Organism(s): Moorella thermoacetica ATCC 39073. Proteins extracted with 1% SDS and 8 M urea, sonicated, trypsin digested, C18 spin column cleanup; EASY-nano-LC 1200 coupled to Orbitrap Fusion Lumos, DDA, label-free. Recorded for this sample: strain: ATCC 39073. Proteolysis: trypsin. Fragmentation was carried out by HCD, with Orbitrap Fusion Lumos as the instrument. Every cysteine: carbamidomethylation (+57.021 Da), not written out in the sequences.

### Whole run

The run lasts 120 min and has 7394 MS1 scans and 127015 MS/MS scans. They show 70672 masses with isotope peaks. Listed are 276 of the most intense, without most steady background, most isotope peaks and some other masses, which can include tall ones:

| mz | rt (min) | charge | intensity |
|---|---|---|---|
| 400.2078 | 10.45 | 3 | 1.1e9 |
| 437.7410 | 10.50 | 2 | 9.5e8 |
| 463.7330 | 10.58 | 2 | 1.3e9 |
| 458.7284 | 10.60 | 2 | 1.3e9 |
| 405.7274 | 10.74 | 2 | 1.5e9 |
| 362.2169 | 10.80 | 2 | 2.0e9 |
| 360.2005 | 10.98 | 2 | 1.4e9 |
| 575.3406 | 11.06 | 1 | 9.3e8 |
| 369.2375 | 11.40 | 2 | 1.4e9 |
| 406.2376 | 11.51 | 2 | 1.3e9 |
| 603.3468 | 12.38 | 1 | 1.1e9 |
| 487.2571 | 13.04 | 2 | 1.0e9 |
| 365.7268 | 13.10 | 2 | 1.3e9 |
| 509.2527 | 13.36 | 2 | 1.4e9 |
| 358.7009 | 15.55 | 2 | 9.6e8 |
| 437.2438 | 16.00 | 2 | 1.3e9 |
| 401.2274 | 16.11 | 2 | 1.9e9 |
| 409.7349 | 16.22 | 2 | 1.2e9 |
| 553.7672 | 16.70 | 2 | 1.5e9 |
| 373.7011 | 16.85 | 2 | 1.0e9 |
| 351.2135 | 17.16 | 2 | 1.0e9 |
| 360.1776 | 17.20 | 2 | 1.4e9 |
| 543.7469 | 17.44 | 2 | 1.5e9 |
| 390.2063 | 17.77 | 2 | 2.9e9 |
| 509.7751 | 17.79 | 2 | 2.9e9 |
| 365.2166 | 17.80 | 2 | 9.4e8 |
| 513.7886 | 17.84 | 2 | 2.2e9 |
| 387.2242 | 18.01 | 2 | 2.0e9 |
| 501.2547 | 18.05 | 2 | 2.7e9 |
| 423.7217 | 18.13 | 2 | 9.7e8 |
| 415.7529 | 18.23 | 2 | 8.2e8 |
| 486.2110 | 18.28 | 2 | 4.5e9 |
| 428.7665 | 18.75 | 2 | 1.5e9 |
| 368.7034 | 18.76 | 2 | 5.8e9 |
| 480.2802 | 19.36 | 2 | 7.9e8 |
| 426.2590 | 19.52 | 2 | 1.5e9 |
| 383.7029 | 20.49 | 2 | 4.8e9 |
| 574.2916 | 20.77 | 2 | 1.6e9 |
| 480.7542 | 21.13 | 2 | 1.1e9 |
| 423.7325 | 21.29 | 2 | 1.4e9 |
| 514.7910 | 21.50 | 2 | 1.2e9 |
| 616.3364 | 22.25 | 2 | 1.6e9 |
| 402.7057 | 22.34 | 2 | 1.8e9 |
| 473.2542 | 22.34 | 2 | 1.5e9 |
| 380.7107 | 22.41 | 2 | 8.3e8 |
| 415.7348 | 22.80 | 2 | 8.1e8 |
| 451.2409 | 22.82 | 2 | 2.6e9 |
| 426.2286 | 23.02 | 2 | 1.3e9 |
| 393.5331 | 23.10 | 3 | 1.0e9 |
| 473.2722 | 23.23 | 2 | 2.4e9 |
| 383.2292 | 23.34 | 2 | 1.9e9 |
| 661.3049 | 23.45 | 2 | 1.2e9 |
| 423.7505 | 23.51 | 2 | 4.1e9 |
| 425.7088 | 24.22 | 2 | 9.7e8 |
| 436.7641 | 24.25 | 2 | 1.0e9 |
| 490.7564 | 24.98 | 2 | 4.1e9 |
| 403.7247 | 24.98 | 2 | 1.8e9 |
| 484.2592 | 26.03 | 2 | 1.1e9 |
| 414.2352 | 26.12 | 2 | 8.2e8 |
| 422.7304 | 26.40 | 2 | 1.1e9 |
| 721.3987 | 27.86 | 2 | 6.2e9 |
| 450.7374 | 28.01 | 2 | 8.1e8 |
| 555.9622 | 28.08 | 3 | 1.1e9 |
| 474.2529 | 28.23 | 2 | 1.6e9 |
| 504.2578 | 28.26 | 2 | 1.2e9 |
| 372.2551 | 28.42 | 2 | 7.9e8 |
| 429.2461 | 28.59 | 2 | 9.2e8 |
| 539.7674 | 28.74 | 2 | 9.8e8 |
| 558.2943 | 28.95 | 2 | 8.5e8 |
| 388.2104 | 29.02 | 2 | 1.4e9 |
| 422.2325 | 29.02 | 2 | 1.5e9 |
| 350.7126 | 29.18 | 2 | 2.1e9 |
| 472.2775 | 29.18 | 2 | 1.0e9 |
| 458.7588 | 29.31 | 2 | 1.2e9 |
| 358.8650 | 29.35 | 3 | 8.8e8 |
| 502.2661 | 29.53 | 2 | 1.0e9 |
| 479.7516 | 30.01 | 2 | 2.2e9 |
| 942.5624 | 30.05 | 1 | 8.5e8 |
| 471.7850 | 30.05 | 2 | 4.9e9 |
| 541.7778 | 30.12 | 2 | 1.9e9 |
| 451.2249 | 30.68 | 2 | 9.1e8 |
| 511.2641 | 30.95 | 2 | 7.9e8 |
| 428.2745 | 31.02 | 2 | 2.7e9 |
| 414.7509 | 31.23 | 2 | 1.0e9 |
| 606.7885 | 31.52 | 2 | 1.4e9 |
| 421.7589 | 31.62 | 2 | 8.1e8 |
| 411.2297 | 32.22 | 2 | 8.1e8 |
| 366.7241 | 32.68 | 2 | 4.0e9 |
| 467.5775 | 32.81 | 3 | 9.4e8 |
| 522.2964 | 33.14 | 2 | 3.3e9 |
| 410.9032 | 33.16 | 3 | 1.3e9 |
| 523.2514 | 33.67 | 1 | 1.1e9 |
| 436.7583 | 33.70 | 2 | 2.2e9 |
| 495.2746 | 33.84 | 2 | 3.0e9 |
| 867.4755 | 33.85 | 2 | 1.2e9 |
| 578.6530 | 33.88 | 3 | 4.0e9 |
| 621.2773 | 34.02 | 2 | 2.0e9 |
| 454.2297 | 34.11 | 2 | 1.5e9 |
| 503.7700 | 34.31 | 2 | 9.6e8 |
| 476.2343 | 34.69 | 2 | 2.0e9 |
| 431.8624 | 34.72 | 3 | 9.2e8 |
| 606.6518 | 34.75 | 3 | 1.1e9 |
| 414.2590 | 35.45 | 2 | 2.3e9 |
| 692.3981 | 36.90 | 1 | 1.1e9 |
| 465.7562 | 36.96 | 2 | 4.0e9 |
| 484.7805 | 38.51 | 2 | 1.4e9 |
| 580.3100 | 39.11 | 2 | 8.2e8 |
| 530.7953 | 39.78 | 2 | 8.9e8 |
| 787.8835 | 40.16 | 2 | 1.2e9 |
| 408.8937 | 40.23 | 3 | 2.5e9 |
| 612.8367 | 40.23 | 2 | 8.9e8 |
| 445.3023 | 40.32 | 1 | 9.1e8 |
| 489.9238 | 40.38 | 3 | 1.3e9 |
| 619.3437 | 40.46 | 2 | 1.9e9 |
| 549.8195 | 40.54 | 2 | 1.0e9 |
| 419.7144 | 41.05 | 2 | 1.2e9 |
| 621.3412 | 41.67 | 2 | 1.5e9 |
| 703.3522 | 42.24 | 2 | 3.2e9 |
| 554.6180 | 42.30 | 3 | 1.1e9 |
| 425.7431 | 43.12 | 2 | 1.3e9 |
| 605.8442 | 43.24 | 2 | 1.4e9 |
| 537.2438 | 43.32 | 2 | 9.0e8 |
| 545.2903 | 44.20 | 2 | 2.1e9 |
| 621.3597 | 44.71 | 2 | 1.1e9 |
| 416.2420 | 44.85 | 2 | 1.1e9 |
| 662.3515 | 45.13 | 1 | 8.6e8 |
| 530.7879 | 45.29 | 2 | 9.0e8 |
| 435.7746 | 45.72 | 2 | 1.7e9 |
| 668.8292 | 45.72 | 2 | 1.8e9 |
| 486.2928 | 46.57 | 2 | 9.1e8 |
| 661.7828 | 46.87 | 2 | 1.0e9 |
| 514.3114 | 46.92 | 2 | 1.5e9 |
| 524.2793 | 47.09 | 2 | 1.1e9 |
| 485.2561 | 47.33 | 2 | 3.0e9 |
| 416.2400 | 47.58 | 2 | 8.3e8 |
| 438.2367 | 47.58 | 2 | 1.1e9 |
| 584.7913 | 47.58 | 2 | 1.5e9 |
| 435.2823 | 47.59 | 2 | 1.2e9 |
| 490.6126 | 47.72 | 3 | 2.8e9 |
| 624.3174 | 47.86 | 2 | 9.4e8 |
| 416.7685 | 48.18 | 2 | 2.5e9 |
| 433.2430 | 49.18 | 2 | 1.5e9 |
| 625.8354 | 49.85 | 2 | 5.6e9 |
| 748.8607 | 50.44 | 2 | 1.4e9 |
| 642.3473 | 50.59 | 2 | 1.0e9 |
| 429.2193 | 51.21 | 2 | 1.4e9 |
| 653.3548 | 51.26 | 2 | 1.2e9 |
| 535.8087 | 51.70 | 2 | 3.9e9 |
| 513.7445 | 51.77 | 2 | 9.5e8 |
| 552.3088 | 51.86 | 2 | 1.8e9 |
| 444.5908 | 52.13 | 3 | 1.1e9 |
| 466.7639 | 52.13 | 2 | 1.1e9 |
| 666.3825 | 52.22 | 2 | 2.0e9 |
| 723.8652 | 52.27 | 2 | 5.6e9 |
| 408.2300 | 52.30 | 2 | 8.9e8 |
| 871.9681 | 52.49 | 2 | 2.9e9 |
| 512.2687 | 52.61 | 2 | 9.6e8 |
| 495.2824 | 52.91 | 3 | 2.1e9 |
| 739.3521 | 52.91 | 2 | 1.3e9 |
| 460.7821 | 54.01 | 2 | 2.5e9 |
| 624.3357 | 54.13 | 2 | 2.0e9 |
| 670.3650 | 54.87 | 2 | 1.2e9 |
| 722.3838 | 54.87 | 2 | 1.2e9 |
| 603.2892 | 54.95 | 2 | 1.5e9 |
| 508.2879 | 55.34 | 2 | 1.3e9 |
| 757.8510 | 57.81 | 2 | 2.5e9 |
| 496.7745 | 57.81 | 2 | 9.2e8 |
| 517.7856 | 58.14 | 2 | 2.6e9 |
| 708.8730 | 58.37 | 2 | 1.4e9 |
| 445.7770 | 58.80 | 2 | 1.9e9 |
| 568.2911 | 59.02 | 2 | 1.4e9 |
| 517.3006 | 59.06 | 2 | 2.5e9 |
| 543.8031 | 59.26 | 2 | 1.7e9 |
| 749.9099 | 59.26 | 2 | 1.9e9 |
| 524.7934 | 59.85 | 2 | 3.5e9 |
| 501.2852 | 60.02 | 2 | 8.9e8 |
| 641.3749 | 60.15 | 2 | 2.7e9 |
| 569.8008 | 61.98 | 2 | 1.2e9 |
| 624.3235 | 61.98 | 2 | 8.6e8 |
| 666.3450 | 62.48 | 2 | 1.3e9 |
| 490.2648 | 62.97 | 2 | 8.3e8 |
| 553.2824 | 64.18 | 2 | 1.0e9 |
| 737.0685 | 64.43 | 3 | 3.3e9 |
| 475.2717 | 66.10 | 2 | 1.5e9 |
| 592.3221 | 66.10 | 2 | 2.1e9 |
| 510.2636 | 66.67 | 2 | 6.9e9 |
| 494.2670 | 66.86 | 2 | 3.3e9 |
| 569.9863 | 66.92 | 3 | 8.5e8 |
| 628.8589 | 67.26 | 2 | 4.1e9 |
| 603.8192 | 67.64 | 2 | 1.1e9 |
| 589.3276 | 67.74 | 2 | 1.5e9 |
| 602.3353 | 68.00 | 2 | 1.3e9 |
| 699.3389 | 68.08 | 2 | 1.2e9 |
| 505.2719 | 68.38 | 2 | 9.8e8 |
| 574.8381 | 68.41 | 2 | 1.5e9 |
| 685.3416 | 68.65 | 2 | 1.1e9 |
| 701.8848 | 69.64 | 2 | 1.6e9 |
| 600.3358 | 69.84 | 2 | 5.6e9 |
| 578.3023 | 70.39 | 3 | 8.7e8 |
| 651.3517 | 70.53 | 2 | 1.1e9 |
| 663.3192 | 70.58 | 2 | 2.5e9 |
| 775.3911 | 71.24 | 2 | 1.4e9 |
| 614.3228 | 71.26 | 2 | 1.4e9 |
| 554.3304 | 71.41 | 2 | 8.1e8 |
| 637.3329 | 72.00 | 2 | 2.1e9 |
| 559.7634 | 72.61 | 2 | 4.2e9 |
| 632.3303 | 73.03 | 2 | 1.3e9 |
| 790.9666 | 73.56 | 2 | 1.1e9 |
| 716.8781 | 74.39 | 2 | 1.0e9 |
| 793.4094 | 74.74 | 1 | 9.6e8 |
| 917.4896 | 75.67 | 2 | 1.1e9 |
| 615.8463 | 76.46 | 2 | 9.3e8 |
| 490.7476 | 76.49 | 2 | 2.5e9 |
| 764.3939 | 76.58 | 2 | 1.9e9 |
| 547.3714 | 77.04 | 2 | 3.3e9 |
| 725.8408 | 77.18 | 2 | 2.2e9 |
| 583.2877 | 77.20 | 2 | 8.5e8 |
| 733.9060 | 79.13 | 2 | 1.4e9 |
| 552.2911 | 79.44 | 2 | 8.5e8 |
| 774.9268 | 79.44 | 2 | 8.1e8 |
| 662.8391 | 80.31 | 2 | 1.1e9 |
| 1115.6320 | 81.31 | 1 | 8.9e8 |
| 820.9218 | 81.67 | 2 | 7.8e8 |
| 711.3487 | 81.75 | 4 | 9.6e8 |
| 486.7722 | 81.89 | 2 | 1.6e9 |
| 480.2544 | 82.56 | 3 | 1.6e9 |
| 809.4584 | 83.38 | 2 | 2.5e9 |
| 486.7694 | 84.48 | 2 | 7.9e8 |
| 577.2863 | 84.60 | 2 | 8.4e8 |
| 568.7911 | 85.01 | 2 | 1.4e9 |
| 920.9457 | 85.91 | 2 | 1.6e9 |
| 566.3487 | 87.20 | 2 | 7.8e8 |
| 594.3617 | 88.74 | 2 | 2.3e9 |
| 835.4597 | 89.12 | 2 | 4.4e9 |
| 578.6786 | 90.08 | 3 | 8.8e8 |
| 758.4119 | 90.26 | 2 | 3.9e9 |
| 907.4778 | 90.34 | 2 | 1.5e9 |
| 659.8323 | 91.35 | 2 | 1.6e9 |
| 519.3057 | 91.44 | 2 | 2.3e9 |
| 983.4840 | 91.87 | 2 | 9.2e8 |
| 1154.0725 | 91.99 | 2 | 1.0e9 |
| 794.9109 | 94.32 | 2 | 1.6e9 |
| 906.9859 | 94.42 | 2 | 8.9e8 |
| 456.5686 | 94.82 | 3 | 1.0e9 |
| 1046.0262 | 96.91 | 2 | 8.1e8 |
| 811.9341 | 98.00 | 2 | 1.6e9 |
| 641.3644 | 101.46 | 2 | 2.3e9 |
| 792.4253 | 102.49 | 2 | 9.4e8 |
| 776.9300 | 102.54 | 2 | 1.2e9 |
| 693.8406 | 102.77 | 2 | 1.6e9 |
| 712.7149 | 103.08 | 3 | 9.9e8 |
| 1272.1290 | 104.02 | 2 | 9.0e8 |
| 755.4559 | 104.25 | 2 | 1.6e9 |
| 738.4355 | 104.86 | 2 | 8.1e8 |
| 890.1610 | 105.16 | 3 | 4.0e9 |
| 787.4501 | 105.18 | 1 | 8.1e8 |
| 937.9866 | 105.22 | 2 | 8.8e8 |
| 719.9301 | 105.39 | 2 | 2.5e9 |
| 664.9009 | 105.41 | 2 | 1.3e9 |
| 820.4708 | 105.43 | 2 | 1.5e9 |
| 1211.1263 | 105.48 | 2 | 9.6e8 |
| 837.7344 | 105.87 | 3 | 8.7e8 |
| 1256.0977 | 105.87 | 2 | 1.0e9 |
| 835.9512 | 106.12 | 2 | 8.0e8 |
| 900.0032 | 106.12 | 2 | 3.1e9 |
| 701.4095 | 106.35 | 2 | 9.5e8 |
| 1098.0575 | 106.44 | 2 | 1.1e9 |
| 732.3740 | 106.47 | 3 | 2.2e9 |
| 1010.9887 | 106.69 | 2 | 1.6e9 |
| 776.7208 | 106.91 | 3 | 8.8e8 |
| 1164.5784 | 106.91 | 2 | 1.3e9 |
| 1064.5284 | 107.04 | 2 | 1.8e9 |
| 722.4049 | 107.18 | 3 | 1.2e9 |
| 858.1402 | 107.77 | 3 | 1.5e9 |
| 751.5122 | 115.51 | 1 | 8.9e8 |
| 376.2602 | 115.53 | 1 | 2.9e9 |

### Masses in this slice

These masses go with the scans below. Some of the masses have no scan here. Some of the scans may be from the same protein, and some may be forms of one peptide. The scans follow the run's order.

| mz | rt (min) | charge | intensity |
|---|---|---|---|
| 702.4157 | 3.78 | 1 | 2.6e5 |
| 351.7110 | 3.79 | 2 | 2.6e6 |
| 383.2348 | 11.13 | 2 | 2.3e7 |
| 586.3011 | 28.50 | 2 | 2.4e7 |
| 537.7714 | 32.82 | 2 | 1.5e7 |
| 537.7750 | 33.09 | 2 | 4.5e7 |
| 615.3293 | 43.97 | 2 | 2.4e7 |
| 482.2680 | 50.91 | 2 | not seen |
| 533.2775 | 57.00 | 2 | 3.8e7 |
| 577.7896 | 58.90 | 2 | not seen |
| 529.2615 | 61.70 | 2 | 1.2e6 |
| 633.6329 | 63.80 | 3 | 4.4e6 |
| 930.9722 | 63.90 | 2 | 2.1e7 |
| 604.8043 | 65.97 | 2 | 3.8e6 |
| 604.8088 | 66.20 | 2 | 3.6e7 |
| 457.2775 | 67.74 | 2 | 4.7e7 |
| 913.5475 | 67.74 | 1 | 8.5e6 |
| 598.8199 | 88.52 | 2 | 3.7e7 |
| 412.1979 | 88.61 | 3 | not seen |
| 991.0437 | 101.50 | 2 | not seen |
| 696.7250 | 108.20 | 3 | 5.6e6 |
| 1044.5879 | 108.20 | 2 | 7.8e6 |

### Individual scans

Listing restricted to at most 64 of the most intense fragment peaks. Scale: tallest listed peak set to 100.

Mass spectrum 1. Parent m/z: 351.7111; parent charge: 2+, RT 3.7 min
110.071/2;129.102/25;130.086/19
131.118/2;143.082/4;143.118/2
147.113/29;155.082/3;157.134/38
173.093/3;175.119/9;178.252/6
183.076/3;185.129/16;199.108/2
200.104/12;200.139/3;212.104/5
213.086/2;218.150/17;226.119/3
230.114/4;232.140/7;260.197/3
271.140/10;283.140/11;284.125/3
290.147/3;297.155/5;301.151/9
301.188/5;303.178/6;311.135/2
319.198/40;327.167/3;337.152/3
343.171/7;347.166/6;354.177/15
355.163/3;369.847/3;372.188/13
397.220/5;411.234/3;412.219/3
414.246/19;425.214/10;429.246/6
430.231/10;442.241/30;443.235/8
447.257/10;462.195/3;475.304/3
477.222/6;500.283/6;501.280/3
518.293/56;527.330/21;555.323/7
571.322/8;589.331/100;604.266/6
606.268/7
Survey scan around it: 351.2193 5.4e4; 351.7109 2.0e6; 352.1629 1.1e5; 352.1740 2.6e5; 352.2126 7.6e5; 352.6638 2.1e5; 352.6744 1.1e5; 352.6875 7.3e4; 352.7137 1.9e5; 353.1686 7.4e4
Peak labels: 147.113 is y1 +K, 218.150 is y2 +A, 319.198 is y3 +T, 447.257 is y4 +Q, 518.293 is y5 +A, 589.331 is y6 +A, 185.129 is b2 +IA, 129.102 is y1-H2O, 130.086 is y1-NH3, 200.139 is y2-H2O, 301.188 is y3-H2O, 429.246 is y4-H2O, 430.231 is y4-NH3, 500.283 is y5-H2O, 571.322 is y6-H2O, 157.134 is a2, 143.082 is internal AA, 155.082 is internal TA-H2O, 173.093 is internal TA, 200.104 is internal AQ, 212.104 is internal QT-H2O, 230.114 is internal QT, 271.140 is internal AAQ, 283.140 is internal AQT-H2O, 301.151 is internal AQT, 372.188 is internal AAQT
Peptide matches: {"IAAQTAK": "99%"}

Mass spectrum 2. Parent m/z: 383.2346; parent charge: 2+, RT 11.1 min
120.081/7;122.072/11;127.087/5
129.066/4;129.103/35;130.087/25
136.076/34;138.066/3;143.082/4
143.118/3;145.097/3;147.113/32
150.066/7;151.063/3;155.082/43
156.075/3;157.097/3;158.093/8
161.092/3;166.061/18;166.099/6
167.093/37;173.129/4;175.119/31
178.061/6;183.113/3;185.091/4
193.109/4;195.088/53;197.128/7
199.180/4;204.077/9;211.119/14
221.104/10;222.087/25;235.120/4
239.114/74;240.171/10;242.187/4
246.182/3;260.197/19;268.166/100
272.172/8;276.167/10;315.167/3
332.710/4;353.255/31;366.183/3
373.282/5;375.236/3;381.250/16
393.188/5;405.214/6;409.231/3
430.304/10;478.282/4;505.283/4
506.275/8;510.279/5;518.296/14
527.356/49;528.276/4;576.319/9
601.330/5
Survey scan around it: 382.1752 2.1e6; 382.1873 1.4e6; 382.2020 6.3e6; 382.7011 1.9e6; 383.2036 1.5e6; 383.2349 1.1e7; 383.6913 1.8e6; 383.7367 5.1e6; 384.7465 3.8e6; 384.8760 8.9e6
Peak labels: 147.113 is y1 +K, 260.197 is y2 +I, 373.282 is y3 +L, 430.304 is y4 +G, 527.356 is y5 +P, 332.710 is y6^2 +H, 239.114 is b2 +TH, 393.188 is b4 +PG, 506.275 is b5 +L, 129.103 is y1-H2O, 130.087 is y1-NH3, 242.187 is y2-H2O, 221.104 is b2-H2O, 211.119 is a2, 268.166 is internal PGL, 381.250 is internal PGLI
Peptide matches: {"THPGLIK": "99%"}

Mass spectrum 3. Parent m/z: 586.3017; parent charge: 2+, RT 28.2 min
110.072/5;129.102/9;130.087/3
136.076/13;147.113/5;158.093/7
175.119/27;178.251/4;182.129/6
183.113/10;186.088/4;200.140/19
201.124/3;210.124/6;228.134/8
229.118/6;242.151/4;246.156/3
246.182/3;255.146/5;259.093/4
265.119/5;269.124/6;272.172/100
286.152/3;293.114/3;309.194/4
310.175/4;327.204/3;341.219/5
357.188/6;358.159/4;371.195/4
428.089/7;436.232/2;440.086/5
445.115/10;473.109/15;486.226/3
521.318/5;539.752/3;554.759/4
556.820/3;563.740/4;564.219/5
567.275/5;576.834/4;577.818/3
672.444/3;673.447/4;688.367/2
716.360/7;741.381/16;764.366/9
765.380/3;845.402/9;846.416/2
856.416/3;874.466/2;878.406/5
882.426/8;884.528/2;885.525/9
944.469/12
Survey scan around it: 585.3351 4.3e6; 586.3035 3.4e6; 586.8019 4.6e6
Peak labels: 175.119 is y1 +R, 272.172 is y2 +P, 716.360 is y6, 845.402 is y7 +E, 944.469 is y8 +V, 228.134 is b2 +QV, 327.204 is b3 +V, 158.093 is y1-NH3, 255.146 is y2-NH3, 210.124 is b2-H2O, 309.194 is b3-H2O, 310.175 is b3-NH3, 567.275 is b5-H2O, 882.426 is b8-H2O, 200.140 is a2, 183.113 is internal VT-H2O, 201.124 is internal VT, 229.118 is internal VE, 259.093 is internal EE, 358.159 is internal VEE
Peptide matches: {"QVVEEVTDPR": "99%"}

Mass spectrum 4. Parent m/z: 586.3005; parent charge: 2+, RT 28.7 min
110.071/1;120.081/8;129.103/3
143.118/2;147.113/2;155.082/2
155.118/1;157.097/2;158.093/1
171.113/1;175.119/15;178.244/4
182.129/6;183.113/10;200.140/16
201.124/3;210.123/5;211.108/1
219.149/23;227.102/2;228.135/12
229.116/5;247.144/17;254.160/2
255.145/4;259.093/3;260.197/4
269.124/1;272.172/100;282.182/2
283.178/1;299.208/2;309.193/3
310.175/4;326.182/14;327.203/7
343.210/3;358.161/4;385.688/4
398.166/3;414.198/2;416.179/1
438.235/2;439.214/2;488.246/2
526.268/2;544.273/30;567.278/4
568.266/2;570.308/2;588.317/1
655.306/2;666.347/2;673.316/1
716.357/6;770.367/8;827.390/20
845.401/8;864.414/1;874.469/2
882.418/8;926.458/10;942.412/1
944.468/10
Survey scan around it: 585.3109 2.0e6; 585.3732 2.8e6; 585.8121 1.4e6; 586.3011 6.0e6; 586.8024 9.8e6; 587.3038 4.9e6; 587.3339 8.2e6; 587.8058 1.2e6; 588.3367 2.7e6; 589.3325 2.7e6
The same precursor as scan 3 and at about the same time. The peaks in common include scan 3's b2, b3, y1, y2, y6, y7 and y8.
Peak labels: 175.119 is y1 +R, 272.172 is y2 +P, 488.246 is y4 +TD, 716.357 is y6 +EV, 845.401 is y7 +E, 944.468 is y8 +V, 228.135 is b2 +QV, 327.203 is b3 +V, 158.093 is y1-NH3, 254.160 is y2-H2O, 255.145 is y2-NH3, 827.390 is y7-H2O, 414.198 is y7-H2O^2, 926.458 is y8-H2O, 210.123 is b2-H2O, 211.108 is b2-NH3, 309.193 is b3-H2O, 310.175 is b3-NH3, 438.235 is b4-H2O, 439.214 is b4-NH3, 567.278 is b5-H2O, 568.266 is b5-NH3, 666.347 is b6-H2O, 882.418 is b8-H2O, 200.140 is a2, 299.208 is a3, 183.113 is internal VT-H2O, 201.124 is internal VT, 259.093 is internal EE, 358.161 is internal VEE
Peptide matches: {"QVVEEVTDPR": "99%"}

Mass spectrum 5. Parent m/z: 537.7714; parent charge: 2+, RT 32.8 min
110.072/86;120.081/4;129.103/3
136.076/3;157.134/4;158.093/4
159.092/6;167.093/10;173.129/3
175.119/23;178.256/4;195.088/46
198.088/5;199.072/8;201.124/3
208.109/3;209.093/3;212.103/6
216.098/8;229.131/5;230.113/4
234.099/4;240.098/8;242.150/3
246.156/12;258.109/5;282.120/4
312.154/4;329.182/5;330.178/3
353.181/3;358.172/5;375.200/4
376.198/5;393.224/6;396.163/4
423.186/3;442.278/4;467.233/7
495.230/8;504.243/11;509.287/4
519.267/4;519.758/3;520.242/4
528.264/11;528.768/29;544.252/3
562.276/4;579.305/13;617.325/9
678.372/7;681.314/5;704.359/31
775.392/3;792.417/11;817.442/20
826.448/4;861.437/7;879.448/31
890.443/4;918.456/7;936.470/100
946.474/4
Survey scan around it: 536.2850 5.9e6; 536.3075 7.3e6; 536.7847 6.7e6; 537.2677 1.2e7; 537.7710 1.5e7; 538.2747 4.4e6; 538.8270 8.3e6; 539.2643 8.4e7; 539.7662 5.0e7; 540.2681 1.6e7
Peak labels: 175.119 is y1 +R, 246.156 is y2 +A, 375.200 is y3 +E, 504.243 is y4 +E, 617.325 is y5 +L, 704.359 is y6 +S, 817.442 is y7 +I, 258.109 is b2 +QE, 158.093 is y1-NH3, 229.131 is y2-NH3, 358.172 is y3-NH3, 240.098 is b2-H2O, 353.181 is b3-H2O, 230.113 is a2, 528.768 is p-H2O^2
Peptide matches: {"QEISLEEAR": "90%"}
Likely co-fragmented peptide: HGSNVWFAR, charge 2, m/z 537.27; its peaks: 195.088 is b2, 282.120 is b3, 393.224 is y3, 396.163 is b4, 495.230 is b5, 579.305 is y4, 678.372 is y5, 681.314 is b6, 792.417 is y6, 879.448 is y7, 936.470 is y8

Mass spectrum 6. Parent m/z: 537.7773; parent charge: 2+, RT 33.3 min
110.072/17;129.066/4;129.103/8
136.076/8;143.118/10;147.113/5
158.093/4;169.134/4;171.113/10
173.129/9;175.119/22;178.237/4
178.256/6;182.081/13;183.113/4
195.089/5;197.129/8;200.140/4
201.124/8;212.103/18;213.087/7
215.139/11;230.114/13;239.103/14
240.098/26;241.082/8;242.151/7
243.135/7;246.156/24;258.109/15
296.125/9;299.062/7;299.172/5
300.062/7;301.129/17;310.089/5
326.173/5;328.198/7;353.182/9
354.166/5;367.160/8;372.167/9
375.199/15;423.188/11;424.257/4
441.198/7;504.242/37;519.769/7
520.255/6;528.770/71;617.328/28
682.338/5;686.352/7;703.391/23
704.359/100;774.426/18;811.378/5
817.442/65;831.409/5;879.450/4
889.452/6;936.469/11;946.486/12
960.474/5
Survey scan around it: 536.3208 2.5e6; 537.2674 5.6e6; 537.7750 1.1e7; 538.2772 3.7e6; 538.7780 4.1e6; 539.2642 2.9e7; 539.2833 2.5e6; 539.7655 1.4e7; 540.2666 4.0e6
The same precursor as scan 5 and at about the same time. The peaks in common include scan 5's b2, y1, y2, y3, y4, y5, y6 and y7.
Peak labels: 175.119 is y1 +R, 246.156 is y2 +A, 375.199 is y3 +E, 504.242 is y4 +E, 617.328 is y5 +L, 704.359 is y6 +S, 817.442 is y7 +I, 946.486 is y8 +E, 258.109 is b2 +QE, 158.093 is y1-NH3, 686.352 is y6-H2O, 240.098 is b2-H2O, 241.082 is b2-NH3, 353.182 is b3-H2O, 354.166 is b3-NH3, 441.198 is b4-NH3, 682.338 is b6-H2O, 811.378 is b7-H2O, 230.114 is a2, 528.770 is p-H2O^2, 173.129 is internal IS-CO, 183.113 is internal IS-H2O, 201.124 is internal IS, 215.139 is internal EI-CO, 243.135 is internal EI
Peptide matches: {"QEISLEEAR": "99%"}

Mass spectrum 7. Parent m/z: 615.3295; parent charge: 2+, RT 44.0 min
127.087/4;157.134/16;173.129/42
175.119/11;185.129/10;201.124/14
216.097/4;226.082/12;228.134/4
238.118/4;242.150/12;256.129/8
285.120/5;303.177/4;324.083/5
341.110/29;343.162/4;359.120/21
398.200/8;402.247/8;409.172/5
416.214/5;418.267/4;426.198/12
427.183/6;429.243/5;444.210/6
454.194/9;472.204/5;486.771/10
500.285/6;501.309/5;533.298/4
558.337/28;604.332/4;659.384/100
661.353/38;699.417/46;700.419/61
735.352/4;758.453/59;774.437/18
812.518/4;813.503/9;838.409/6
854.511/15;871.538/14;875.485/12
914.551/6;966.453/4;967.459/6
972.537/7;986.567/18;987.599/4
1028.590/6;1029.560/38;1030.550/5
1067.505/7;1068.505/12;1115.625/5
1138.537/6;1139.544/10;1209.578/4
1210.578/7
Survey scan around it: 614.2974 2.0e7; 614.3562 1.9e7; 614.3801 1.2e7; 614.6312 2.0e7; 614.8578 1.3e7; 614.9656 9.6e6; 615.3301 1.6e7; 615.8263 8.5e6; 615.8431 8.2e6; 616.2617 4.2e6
Peak labels: 175.119 is y1 +R, 303.177 is y2 +Q, 402.247 is y3 +V, 558.337 is y5 +GV, 659.384 is y6 +T, 758.453 is y7 +V, 871.538 is y8 +L, 986.567 is y9 +D, 359.120 is b3 +END, 472.204 is b4 +L, 854.511 is y8-NH3, 226.082 is b2-H2O, 341.110 is b3-H2O, 454.194 is b4-H2O, 216.097 is a2, 444.210 is a4, 343.162 is internal NDL
Peptide matches: {"ENDLVTGVVQR": "99%"}
Likely co-fragmented peptide: TVGPTLGADSLAK, charge 2, m/z 615.34; its peaks: 201.124 is b2, 418.267 is y4, 533.298 is y5, 604.332 is y6, 661.353 is y7, 774.437 is y8, 875.485 is y9, 972.537 is y10, 1029.560 is y11

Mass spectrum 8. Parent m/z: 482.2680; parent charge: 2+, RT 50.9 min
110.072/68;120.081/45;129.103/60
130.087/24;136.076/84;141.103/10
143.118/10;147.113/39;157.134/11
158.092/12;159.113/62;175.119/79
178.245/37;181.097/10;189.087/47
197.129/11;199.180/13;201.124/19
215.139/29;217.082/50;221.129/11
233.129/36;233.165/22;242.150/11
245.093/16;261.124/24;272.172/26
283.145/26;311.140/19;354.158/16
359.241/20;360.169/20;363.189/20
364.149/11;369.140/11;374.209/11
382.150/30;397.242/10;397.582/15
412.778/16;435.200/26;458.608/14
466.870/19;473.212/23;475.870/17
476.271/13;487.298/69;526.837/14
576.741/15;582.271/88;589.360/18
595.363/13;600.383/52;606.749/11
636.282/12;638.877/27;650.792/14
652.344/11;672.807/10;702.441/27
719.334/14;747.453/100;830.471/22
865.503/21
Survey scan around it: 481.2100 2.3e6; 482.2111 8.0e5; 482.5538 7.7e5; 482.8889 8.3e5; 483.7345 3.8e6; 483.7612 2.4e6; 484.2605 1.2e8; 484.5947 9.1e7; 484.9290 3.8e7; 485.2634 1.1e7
Peak labels: 175.119 is y1 +R, 359.241 is y3 +AL, 487.298 is y4 +Q, 600.383 is y5 +I, 747.453 is y6 +F, 217.082 is b2 +SE, 364.149 is b3 +F, 158.092 is y1-NH3, 189.087 is a2, 120.081 is immonium F
Peptide matches: {"SEFIQALR": "99%"}

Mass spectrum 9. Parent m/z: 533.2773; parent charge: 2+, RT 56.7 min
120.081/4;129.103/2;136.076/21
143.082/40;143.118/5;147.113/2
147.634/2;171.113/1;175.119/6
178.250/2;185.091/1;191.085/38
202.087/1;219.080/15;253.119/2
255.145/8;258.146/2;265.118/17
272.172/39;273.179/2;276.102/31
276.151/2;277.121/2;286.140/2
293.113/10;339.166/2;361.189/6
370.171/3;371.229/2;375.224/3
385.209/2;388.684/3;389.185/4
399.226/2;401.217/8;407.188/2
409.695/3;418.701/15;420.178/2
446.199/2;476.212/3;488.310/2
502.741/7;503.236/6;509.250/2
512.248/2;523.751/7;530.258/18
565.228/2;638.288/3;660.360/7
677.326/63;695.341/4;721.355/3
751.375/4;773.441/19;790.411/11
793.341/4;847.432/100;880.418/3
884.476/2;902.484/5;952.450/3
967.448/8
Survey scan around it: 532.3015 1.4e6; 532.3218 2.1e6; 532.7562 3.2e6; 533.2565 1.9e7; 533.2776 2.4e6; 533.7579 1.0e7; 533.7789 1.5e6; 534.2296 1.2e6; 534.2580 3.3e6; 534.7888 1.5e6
Peak labels: 147.113 is y1 +K, 276.151 is y2 +E, 375.224 is y3 +V, 488.310 is y4 +I, 660.360 is y6 +GD, 773.441 is y7 +L, 902.484 is y8 +E, 293.113 is b2 +YE, 790.411 is b7, 129.103 is y1-H2O, 258.146 is y2-H2O, 884.476 is y8-H2O, 265.118 is a2, 136.076 is immonium Y
Peptide matches: {"YELGDIVEK": "99%"}
Likely co-fragmented peptide: SMGLFEEPR, charge 2, m/z 533.26; its peaks: 175.119 is y1, 219.080 is b2, 272.172 is y2, 276.102 is b3, 389.185 is b4, 401.217 is y3, 530.258 is y4, 677.326 is y5, 847.432 is y7

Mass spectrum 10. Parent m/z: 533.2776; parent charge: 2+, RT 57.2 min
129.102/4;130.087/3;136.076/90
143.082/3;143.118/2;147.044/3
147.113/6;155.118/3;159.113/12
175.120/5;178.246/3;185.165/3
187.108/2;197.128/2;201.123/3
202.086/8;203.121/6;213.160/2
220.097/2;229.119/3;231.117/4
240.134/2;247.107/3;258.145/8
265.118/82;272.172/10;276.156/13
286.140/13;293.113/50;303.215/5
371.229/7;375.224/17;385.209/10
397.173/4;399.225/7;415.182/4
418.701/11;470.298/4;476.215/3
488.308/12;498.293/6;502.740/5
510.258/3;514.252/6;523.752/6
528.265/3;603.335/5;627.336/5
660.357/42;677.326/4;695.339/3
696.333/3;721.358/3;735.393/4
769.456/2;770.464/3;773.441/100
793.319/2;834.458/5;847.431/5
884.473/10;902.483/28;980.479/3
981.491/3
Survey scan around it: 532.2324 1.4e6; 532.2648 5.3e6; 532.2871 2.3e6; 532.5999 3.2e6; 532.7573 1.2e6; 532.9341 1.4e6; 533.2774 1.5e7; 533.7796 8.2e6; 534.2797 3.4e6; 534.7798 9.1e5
Same precursor as scan 9. The peaks in common include scan 9's b2, y1, y2, y3, y4, y6, y7 and y8.
Peak labels: 147.113 is y1 +K, 276.156 is y2 +E, 375.224 is y3 +V, 488.308 is y4 +I, 603.335 is y5 +D, 660.357 is y6 +G, 773.441 is y7 +L, 902.483 is y8 +E, 293.113 is b2 +YE, 129.102 is y1-H2O, 130.087 is y1-NH3, 258.145 is y2-H2O, 470.298 is y4-H2O, 884.473 is y8-H2O, 265.118 is a2, 185.165 is internal IV-CO, 201.123 is internal DI-CO, 213.160 is internal IV, 229.119 is internal DI, 286.140 is internal LGD, 385.209 is internal GDIV, 399.225 is internal LGDI, 415.182 is internal ELGD, 136.076 is immonium Y
Peptide matches: {"YELGDIVEK": "99%"}

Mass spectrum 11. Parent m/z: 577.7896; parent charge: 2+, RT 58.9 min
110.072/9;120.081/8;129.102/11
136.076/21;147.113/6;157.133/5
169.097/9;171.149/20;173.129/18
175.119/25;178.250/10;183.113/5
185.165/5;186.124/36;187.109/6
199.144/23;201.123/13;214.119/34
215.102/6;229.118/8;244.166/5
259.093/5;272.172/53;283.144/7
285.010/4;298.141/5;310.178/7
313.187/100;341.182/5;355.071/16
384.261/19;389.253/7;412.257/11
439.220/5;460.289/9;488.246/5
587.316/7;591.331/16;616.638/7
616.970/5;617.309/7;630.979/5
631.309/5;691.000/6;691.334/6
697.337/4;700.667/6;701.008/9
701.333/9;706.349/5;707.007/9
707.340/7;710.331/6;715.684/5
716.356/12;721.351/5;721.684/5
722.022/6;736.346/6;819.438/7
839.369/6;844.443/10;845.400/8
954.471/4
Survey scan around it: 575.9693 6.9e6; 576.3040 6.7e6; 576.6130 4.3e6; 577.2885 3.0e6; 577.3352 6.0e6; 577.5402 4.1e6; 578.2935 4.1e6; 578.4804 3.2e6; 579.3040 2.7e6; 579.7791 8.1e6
Relative to scan 4, this peptide measures about 17.02 Da lighter. Recurring here: scan 4's y1, y2, y4, y6 and y7. Moved by the same mass: that scan's b3 to 310.178.
Peak labels: 175.119 is y1 +R, 272.172 is y2 +P, 488.246 is y4 +TD, 587.316 is y5 +V, 716.356 is y6 +E, 845.400 is y7 +E, 310.178 is b3 +(pyro)-QVV, 439.220 is b4 +E, 183.113 is a2
Peptide matches: {"(pyro)-QVVEEVTDPR": "99%"}

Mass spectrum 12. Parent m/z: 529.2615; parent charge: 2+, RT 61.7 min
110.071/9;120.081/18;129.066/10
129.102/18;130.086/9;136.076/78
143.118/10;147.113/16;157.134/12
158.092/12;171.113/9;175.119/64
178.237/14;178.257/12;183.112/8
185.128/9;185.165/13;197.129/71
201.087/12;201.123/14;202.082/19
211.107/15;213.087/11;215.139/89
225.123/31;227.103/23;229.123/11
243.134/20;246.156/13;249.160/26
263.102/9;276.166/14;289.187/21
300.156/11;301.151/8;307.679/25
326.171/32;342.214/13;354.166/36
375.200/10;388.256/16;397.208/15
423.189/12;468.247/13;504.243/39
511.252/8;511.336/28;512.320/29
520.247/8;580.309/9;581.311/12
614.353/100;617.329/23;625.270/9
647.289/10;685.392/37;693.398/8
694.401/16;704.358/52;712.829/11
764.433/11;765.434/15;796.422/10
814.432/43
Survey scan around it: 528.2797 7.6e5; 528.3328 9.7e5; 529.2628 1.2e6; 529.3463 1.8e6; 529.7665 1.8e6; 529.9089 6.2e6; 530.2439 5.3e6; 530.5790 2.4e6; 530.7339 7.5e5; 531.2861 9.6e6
Compared with scan 5, the neutral mass is about 17.02 Da lighter. Recurring here: scan 5's y1, y2, y3, y4, y5 and y6.
Peak labels: 175.119 is y1 +R, 246.156 is y2 +A, 375.200 is y3 +E, 504.243 is y4 +E, 617.329 is y5 +L, 704.358 is y6 +S, 354.166 is b3 +(pyro)-QEI, 158.092 is y1-NH3, 423.189 is b4-H2O, 213.087 is a2, 326.171 is a3
Peptide matches: {"(pyro)-QEISLEEAR": "99%"}

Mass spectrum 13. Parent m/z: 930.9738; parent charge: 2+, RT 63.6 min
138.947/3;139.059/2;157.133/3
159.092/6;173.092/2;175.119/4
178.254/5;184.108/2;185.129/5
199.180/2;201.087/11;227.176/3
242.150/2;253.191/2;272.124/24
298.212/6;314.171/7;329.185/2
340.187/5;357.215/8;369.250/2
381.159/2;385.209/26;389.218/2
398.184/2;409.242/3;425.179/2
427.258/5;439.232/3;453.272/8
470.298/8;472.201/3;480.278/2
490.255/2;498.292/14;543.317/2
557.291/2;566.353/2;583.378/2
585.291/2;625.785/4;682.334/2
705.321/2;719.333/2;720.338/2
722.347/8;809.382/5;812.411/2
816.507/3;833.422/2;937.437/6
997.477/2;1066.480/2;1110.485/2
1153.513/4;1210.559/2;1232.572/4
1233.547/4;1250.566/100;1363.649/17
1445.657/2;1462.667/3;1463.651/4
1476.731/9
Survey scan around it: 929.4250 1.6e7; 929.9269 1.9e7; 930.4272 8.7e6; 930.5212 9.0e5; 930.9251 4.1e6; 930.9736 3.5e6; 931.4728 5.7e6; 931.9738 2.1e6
Peak labels: 175.119 is y1 +R, 439.232 is y3 +TY, 722.347 is y6 +PGE, 809.382 is y7 +S, 937.437 is y8 +Q, 1066.480 is y9 +E, 1153.513 is y10 +S, 1250.566 is y11 +P, 625.785 is y11^2, 1363.649 is y12 +L, 682.334 is y12^2, 1476.731 is y13 +L, 201.087 is b2 +AE, 272.124 is b3 +A, 385.209 is b4 +I, 498.292 is b5 +L, 705.321 is y6-NH3, 1233.547 is y11-NH3, 480.278 is b5-H2O, 173.092 is a2, 357.215 is a4, 470.298 is a5, 157.133 is internal AI-CO, 185.129 is internal AI, 199.180 is internal IL-CO, 227.176 is internal IL, 298.212 is internal AIL, 314.171 is internal EAI, 427.258 is internal EAIL
Peptide matches: {"AEAILLPSEQSPGETYR": "99%"}

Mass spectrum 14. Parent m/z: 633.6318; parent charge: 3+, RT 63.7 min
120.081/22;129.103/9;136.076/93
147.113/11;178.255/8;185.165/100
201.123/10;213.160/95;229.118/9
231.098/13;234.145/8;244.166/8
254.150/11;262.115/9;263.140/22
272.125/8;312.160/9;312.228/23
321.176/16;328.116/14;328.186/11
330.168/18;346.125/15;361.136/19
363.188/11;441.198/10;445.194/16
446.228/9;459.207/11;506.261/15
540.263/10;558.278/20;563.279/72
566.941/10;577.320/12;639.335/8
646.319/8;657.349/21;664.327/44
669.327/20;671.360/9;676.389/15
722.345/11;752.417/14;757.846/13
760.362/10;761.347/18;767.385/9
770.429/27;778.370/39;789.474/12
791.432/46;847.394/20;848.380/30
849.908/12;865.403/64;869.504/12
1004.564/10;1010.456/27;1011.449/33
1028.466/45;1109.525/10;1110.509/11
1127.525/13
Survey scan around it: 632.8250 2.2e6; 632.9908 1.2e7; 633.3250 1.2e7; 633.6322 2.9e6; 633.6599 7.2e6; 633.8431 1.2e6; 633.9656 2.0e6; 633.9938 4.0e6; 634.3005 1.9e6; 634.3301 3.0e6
Peak labels: -
Peptide matches: unknown

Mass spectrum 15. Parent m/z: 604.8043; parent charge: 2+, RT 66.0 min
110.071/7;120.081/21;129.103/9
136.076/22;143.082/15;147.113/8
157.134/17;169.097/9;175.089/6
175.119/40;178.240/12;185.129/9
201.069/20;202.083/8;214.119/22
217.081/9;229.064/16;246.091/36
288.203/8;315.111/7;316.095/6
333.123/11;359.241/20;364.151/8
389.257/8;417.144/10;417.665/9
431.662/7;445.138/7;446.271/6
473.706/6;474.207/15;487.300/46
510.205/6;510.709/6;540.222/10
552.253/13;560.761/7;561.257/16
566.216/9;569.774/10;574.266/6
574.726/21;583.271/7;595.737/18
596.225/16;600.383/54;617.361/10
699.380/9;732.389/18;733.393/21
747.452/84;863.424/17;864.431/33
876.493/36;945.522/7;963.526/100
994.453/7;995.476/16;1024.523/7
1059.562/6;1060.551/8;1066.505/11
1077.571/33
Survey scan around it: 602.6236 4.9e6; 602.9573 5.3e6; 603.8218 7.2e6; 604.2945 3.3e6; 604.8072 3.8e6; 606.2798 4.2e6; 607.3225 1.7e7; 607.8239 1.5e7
Compared with scan 8, this peptide measures about 245.07 Da heavier. Shared peaks include scan 8's y1, y3, y4, y5 and y6.
Peak labels: 175.119 is y1 +R, 288.203 is y2 +L, 359.241 is y3 +A, 487.300 is y4 +Q, 600.383 is y5 +I, 747.452 is y6 +F, 876.493 is y7 +E, 963.526 is y8 +S, 1077.571 is y9 +N, 246.091 is b2 +MN, 333.123 is b3 +S, 945.522 is y8-H2O, 1059.562 is y9-H2O, 1060.551 is y9-NH3, 229.064 is b2-NH3, 315.111 is b3-H2O, 316.095 is b3-NH3, 445.138 is b4-NH3, 157.134 is internal AL-CO, 185.129 is internal AL, 202.083 is internal NS, 217.081 is internal SE, 364.151 is internal SEF, 120.081 is immonium F
Peptide matches: {"MNSEFIQALR": "90%"}
Likely co-fragmented peptide: AAAMMDIDLTR, charge 2, m/z 604.29; its peaks: 143.082 is b2, 214.119 is b3, 617.361 is y5, 732.389 is y6, 863.424 is y7

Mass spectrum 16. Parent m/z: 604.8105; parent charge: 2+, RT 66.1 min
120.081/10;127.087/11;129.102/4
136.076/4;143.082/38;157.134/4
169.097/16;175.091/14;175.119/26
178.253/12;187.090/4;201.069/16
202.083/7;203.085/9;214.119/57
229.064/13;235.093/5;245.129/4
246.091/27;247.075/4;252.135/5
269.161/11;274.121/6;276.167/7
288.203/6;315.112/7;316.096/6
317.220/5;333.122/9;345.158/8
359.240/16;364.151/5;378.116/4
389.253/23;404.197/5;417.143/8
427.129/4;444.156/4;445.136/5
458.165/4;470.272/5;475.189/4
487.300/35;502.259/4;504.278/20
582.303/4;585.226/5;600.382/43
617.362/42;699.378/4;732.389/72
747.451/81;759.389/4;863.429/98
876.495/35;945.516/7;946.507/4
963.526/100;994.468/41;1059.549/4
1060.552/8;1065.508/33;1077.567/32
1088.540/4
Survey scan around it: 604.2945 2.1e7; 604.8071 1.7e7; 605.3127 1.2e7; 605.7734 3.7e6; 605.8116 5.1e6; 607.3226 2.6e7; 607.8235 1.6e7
The same precursor as scan 15 and at about the same time. The peaks in common include scan 15's y2, y3, y4, y5, y6, y7, y8 and y9.
Peak labels: 175.119 is y1 +R, 288.203 is y2 +L, 359.240 is y3 +A, 487.300 is y4 +Q, 600.382 is y5 +I, 747.451 is y6 +F, 876.495 is y7 +E, 963.526 is y8 +S, 1077.567 is y9 +N, 246.091 is b2 +MN, 333.122 is b3 +S, 470.272 is y4-NH3, 945.516 is y8-H2O, 946.507 is y8-NH3, 1059.549 is y9-H2O, 1060.552 is y9-NH3, 229.064 is b2-NH3, 315.112 is b3-H2O, 316.096 is b3-NH3, 444.156 is b4-H2O, 445.136 is b4-NH3, 202.083 is internal NS, 364.151 is internal SEF, 120.081 is immonium F
Peptide matches: {"MNSEFIQALR": "99%"}
Likely co-fragmented peptide: AAAMMDIDLTR, charge 2, m/z 604.29; its peaks: 143.082 is b2, 214.119 is b3, 276.167 is y2, 345.158 is b4, 389.253 is y3, 504.278 is y4, 617.362 is y5, 732.389 is y6, 863.429 is y7, 994.468 is y8, 1065.508 is y9

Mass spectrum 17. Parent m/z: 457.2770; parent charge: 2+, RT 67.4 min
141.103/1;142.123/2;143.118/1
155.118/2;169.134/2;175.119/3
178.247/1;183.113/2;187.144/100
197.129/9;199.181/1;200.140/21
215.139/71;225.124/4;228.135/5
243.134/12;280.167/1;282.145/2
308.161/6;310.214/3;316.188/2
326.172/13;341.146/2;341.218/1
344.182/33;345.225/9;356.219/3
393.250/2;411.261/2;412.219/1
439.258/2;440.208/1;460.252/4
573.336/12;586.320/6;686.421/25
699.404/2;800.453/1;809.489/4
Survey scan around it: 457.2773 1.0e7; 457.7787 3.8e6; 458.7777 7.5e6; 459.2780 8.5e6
Peak labels: 175.119 is y1 +R, 345.225 is y3 +LG, 460.252 is y4 +D, 573.336 is y5 +L, 686.421 is y6 +I, 228.135 is b2 +NI, 341.218 is b3 +I, 200.140 is a2
Peptide matches: {"NIILDLGR": "98%"}

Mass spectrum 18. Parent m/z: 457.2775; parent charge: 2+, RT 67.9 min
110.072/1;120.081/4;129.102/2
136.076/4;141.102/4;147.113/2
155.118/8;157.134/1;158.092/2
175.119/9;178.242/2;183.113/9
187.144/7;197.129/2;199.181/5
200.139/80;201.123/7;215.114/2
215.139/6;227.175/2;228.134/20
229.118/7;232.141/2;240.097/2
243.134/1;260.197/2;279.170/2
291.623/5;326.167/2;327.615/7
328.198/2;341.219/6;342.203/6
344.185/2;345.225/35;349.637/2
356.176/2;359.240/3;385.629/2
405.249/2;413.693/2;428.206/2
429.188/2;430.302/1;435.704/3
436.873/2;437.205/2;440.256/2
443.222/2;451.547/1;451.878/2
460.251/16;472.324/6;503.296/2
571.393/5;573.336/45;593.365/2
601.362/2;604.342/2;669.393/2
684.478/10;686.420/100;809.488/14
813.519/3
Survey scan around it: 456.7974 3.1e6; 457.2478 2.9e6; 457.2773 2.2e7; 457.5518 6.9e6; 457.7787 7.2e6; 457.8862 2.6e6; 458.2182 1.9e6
Same precursor as scan 17 and at about the same time. Recurring here: scan 17's b2, b3, y1, y3, y4, y5 and y6.
Peak labels: 175.119 is y1 +R, 232.141 is y2 +G, 345.225 is y3 +L, 460.251 is y4 +D, 573.336 is y5 +L, 686.420 is y6 +I, 228.134 is b2 +NI, 341.219 is b3 +I, 158.092 is y1-NH3, 215.114 is y2-NH3, 328.198 is y3-NH3, 443.222 is y4-NH3, 669.393 is y6-NH3, 200.139 is a2, 199.181 is internal II-CO, 227.175 is internal II
Peptide matches: {"NIILDLGR": "99%"}
Likely co-fragmented peptide: VELVLLAR, charge 2, m/z 456.80; its peaks: 229.118 is b2, 342.203 is b3, 359.240 is y3, 472.324 is y4, 571.393 is y5, 684.478 is y6, 813.519 is y7

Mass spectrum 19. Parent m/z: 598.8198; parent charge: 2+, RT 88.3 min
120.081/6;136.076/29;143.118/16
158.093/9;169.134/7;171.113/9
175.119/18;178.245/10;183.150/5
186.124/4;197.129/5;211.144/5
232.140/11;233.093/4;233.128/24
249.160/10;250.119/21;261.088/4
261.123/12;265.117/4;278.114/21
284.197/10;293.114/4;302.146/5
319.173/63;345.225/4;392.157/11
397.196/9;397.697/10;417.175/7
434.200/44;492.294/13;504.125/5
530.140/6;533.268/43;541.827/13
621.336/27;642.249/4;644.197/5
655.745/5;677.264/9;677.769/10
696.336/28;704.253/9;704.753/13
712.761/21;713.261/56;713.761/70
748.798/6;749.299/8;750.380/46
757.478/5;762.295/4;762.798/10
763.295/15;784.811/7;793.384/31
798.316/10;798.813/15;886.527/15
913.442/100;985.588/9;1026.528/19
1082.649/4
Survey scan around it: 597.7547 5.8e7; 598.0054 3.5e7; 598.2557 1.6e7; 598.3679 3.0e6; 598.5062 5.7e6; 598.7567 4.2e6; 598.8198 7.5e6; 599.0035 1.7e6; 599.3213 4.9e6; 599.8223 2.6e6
Peak labels: 175.119 is y1 +R, 232.140 is y2 +G, 345.225 is y3 +I, 492.294 is y4 +F, 621.336 is y5 +E, 750.380 is y6 +E, 913.442 is y7 +Y, 1026.528 is y8 +I, 171.113 is b2 +GL, 284.197 is b3 +I, 158.093 is y1-NH3, 143.118 is a2, 120.081 is immonium F, 136.076 is immonium Y
Peptide matches: {"GLIYEEFIGR": "99%"}

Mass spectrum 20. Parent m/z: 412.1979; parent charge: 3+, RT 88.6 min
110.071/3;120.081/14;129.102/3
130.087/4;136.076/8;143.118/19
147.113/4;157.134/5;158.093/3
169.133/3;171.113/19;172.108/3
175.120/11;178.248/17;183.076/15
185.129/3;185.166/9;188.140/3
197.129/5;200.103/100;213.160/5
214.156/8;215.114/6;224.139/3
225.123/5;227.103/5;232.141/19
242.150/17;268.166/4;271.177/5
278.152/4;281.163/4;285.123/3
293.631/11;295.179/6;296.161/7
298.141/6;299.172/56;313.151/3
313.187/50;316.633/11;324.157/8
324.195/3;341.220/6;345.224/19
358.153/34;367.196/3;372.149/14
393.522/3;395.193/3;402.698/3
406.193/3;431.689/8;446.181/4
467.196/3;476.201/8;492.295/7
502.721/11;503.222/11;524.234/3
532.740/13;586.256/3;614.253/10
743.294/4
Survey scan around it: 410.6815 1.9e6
Against scan 19, the neutral mass is about 37.95 Da heavier. The peaks in common include that scan's b2, y1, y2, y3 and y4.
Peak labels: 175.120 is y1 +R, 232.141 is y2 +G, 345.224 is y3 +I, 492.295 is y4 +F, 476.201 is y7^2 +YEE(ca), 532.740 is y8^2 +I, 171.113 is b2 +GL, 743.294 is b6, 158.093 is y1-NH3, 215.114 is y2-NH3, 467.196 is y7-H2O^2, 524.234 is y8-NH3^2, 143.118 is a2, 406.193 is p-H2O^3, 120.081 is immonium F, 136.076 is immonium Y
Peptide matches: {"GLIYEEFIGR and a calcium ion in place of two protons (+37.947 Da), position not fixed by the fragments": "90%"}

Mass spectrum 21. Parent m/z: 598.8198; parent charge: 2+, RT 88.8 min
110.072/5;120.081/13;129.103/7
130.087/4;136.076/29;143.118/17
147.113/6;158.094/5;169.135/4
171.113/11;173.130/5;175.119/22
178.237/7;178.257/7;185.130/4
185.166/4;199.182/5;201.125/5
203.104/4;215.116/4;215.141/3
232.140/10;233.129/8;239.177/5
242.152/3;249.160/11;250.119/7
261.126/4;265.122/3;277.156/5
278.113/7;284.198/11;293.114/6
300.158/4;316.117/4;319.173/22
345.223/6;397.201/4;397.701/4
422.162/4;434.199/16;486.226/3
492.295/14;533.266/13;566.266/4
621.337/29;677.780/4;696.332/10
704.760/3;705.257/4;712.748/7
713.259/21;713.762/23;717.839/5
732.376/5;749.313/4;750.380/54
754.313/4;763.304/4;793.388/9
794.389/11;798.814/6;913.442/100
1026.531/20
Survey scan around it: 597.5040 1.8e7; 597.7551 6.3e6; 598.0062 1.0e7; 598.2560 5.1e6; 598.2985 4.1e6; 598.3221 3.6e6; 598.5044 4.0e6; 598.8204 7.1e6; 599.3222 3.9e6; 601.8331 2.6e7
The same precursor as scan 19. The peaks in common include that scan's y1, y2, y3, y4, y5, y6, y7 and y8.
Peak labels: 175.119 is y1 +R, 232.140 is y2 +G, 345.223 is y3 +I, 492.295 is y4 +F, 621.337 is y5 +E, 750.380 is y6 +E, 913.442 is y7 +Y, 1026.531 is y8 +I, 171.113 is b2 +GL, 284.198 is b3 +I, 158.094 is y1-NH3, 215.116 is y2-NH3, 732.376 is y6-H2O, 143.118 is a2, 249.160 is internal IY-CO, 277.156 is internal IY, 293.114 is internal YE, 120.081 is immonium F, 136.076 is immonium Y
Peptide matches: {"GLIYEEFIGR": "99%"}

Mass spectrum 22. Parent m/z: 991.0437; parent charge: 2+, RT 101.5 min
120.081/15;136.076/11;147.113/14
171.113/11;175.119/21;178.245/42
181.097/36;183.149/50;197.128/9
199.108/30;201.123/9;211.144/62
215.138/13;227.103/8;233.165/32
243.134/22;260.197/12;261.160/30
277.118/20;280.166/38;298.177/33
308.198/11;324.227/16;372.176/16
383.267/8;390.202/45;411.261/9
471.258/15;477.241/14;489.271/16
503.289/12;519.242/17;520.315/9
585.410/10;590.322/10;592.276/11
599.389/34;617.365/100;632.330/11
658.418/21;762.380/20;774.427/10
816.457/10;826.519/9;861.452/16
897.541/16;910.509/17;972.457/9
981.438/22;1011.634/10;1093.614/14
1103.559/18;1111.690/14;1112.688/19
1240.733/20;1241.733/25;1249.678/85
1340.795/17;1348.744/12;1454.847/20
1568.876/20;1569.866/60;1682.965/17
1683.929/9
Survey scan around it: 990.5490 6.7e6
Peak labels: 147.113 is y1 +K, 260.197 is y2 +I, 658.418 is y6, 910.509 is y8 +HD, 1249.678 is y11 +PEI, 1348.744 is y12 +V, 261.160 is b2 +LF, 390.202 is b3 +E, 503.289 is b4 +L, 632.330 is b5 +E, 233.165 is a2, 372.176 is internal ELE, 592.276 is internal PEIHD, 120.081 is immonium F
Peptide matches: {"LFELEVPEIHDGIVEIK as its M+1 isotope": "99%"}

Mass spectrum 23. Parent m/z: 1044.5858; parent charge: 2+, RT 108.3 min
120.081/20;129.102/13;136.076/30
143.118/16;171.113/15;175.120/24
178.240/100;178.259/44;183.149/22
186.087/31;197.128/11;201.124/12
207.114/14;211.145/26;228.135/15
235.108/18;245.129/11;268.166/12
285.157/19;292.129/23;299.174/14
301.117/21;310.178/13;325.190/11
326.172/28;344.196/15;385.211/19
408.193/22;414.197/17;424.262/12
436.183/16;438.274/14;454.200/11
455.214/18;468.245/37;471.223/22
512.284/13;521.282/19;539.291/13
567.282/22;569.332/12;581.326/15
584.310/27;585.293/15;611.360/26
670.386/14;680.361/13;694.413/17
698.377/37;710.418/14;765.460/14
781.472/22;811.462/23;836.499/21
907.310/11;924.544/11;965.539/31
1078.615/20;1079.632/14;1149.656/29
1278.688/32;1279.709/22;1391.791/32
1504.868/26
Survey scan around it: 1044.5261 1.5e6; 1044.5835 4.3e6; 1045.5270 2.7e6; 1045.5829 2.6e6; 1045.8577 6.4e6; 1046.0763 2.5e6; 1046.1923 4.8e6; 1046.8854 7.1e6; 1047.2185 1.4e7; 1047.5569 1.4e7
Peak labels: 310.178 is y2 +YK, 468.245 is y4 +SA, 581.326 is y5 +I, 694.413 is y6 +L, 765.460 is y7 +A, 836.499 is y8 +A, 965.539 is y9 +E, 1078.615 is y10 +I, 1149.656 is y11 +A, 1278.688 is y12 +E, 1391.791 is y13 +L, 1504.868 is y14 +L, 171.113 is b2 +GI, 285.157 is b3 +N, 471.223 is b5 +AD, 584.310 is b6 +I, 129.102 is y1-H2O, 454.200 is b5-NH3, 567.282 is b6-NH3, 680.361 is b7-NH3, 143.118 is a2, 299.174 is internal INA, 301.117 is internal NAD, 385.211 is internal AIEA, 414.197 is internal INAD, 136.076 is immonium Y
Peptide matches: {"GINADILLEAIEAALISAYK": "99%"}

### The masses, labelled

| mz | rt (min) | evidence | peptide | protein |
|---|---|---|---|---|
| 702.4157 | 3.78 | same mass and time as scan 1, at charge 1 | IAAQTAK | nusA |
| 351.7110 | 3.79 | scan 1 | IAAQTAK | nusA |
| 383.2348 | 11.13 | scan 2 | THPGLIK | nusA |
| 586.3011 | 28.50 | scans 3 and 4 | QVVEEVTDPR | nusA |
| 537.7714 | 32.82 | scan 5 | QEISLEEAR | nusA |
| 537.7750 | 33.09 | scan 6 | QEISLEEAR | nusA |
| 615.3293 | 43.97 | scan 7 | ENDLVTGVVQR | nusA |
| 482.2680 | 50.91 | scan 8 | SEFIQALR | nusA |
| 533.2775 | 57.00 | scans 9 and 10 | YELGDIVEK | nusA |
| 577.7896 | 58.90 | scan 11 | (pyro)-QVVEEVTDPR | nusA |
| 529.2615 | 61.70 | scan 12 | (pyro)-QEISLEEAR | nusA |
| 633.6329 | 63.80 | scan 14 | unknown | - |
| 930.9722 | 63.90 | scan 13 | AEAILLPSEQSPGETYR | nusA |
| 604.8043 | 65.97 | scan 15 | MNSEFIQALR | nusA |
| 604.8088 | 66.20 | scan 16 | MNSEFIQALR | nusA |
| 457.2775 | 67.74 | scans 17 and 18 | NIILDLGR | nusA |
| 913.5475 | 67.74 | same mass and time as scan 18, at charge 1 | NIILDLGR | nusA |
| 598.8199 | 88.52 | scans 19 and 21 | GLIYEEFIGR | nusA |
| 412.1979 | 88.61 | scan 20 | GLIYEEFIGR with a calcium ion in place of two protons (+37.947 Da); the site is not settled | nusA |
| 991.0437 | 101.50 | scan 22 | LFELEVPEIHDGIVEIK as its M+1 isotope | nusA |
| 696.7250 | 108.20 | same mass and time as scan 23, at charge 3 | GINADILLEAIEAALISAYK | nusA |
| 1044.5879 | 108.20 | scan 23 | GINADILLEAIEAALISAYK | nusA |

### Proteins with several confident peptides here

- Scans 1, 2, 3, 4, 5, 6, 7, 8, 9, 10, 11, 12, 13, 15, 16, 17, 18, 19, 20, 21, 22 and 23: 13 peptides of Transcription termination/antitermination protein NusA (nusA, Q2RJM8). These scans cover residues 1-10, 17-36, 63-81, 87-95, 105-111, 124-144, 149-173, 199-205 and 207-223 of its 362 residues.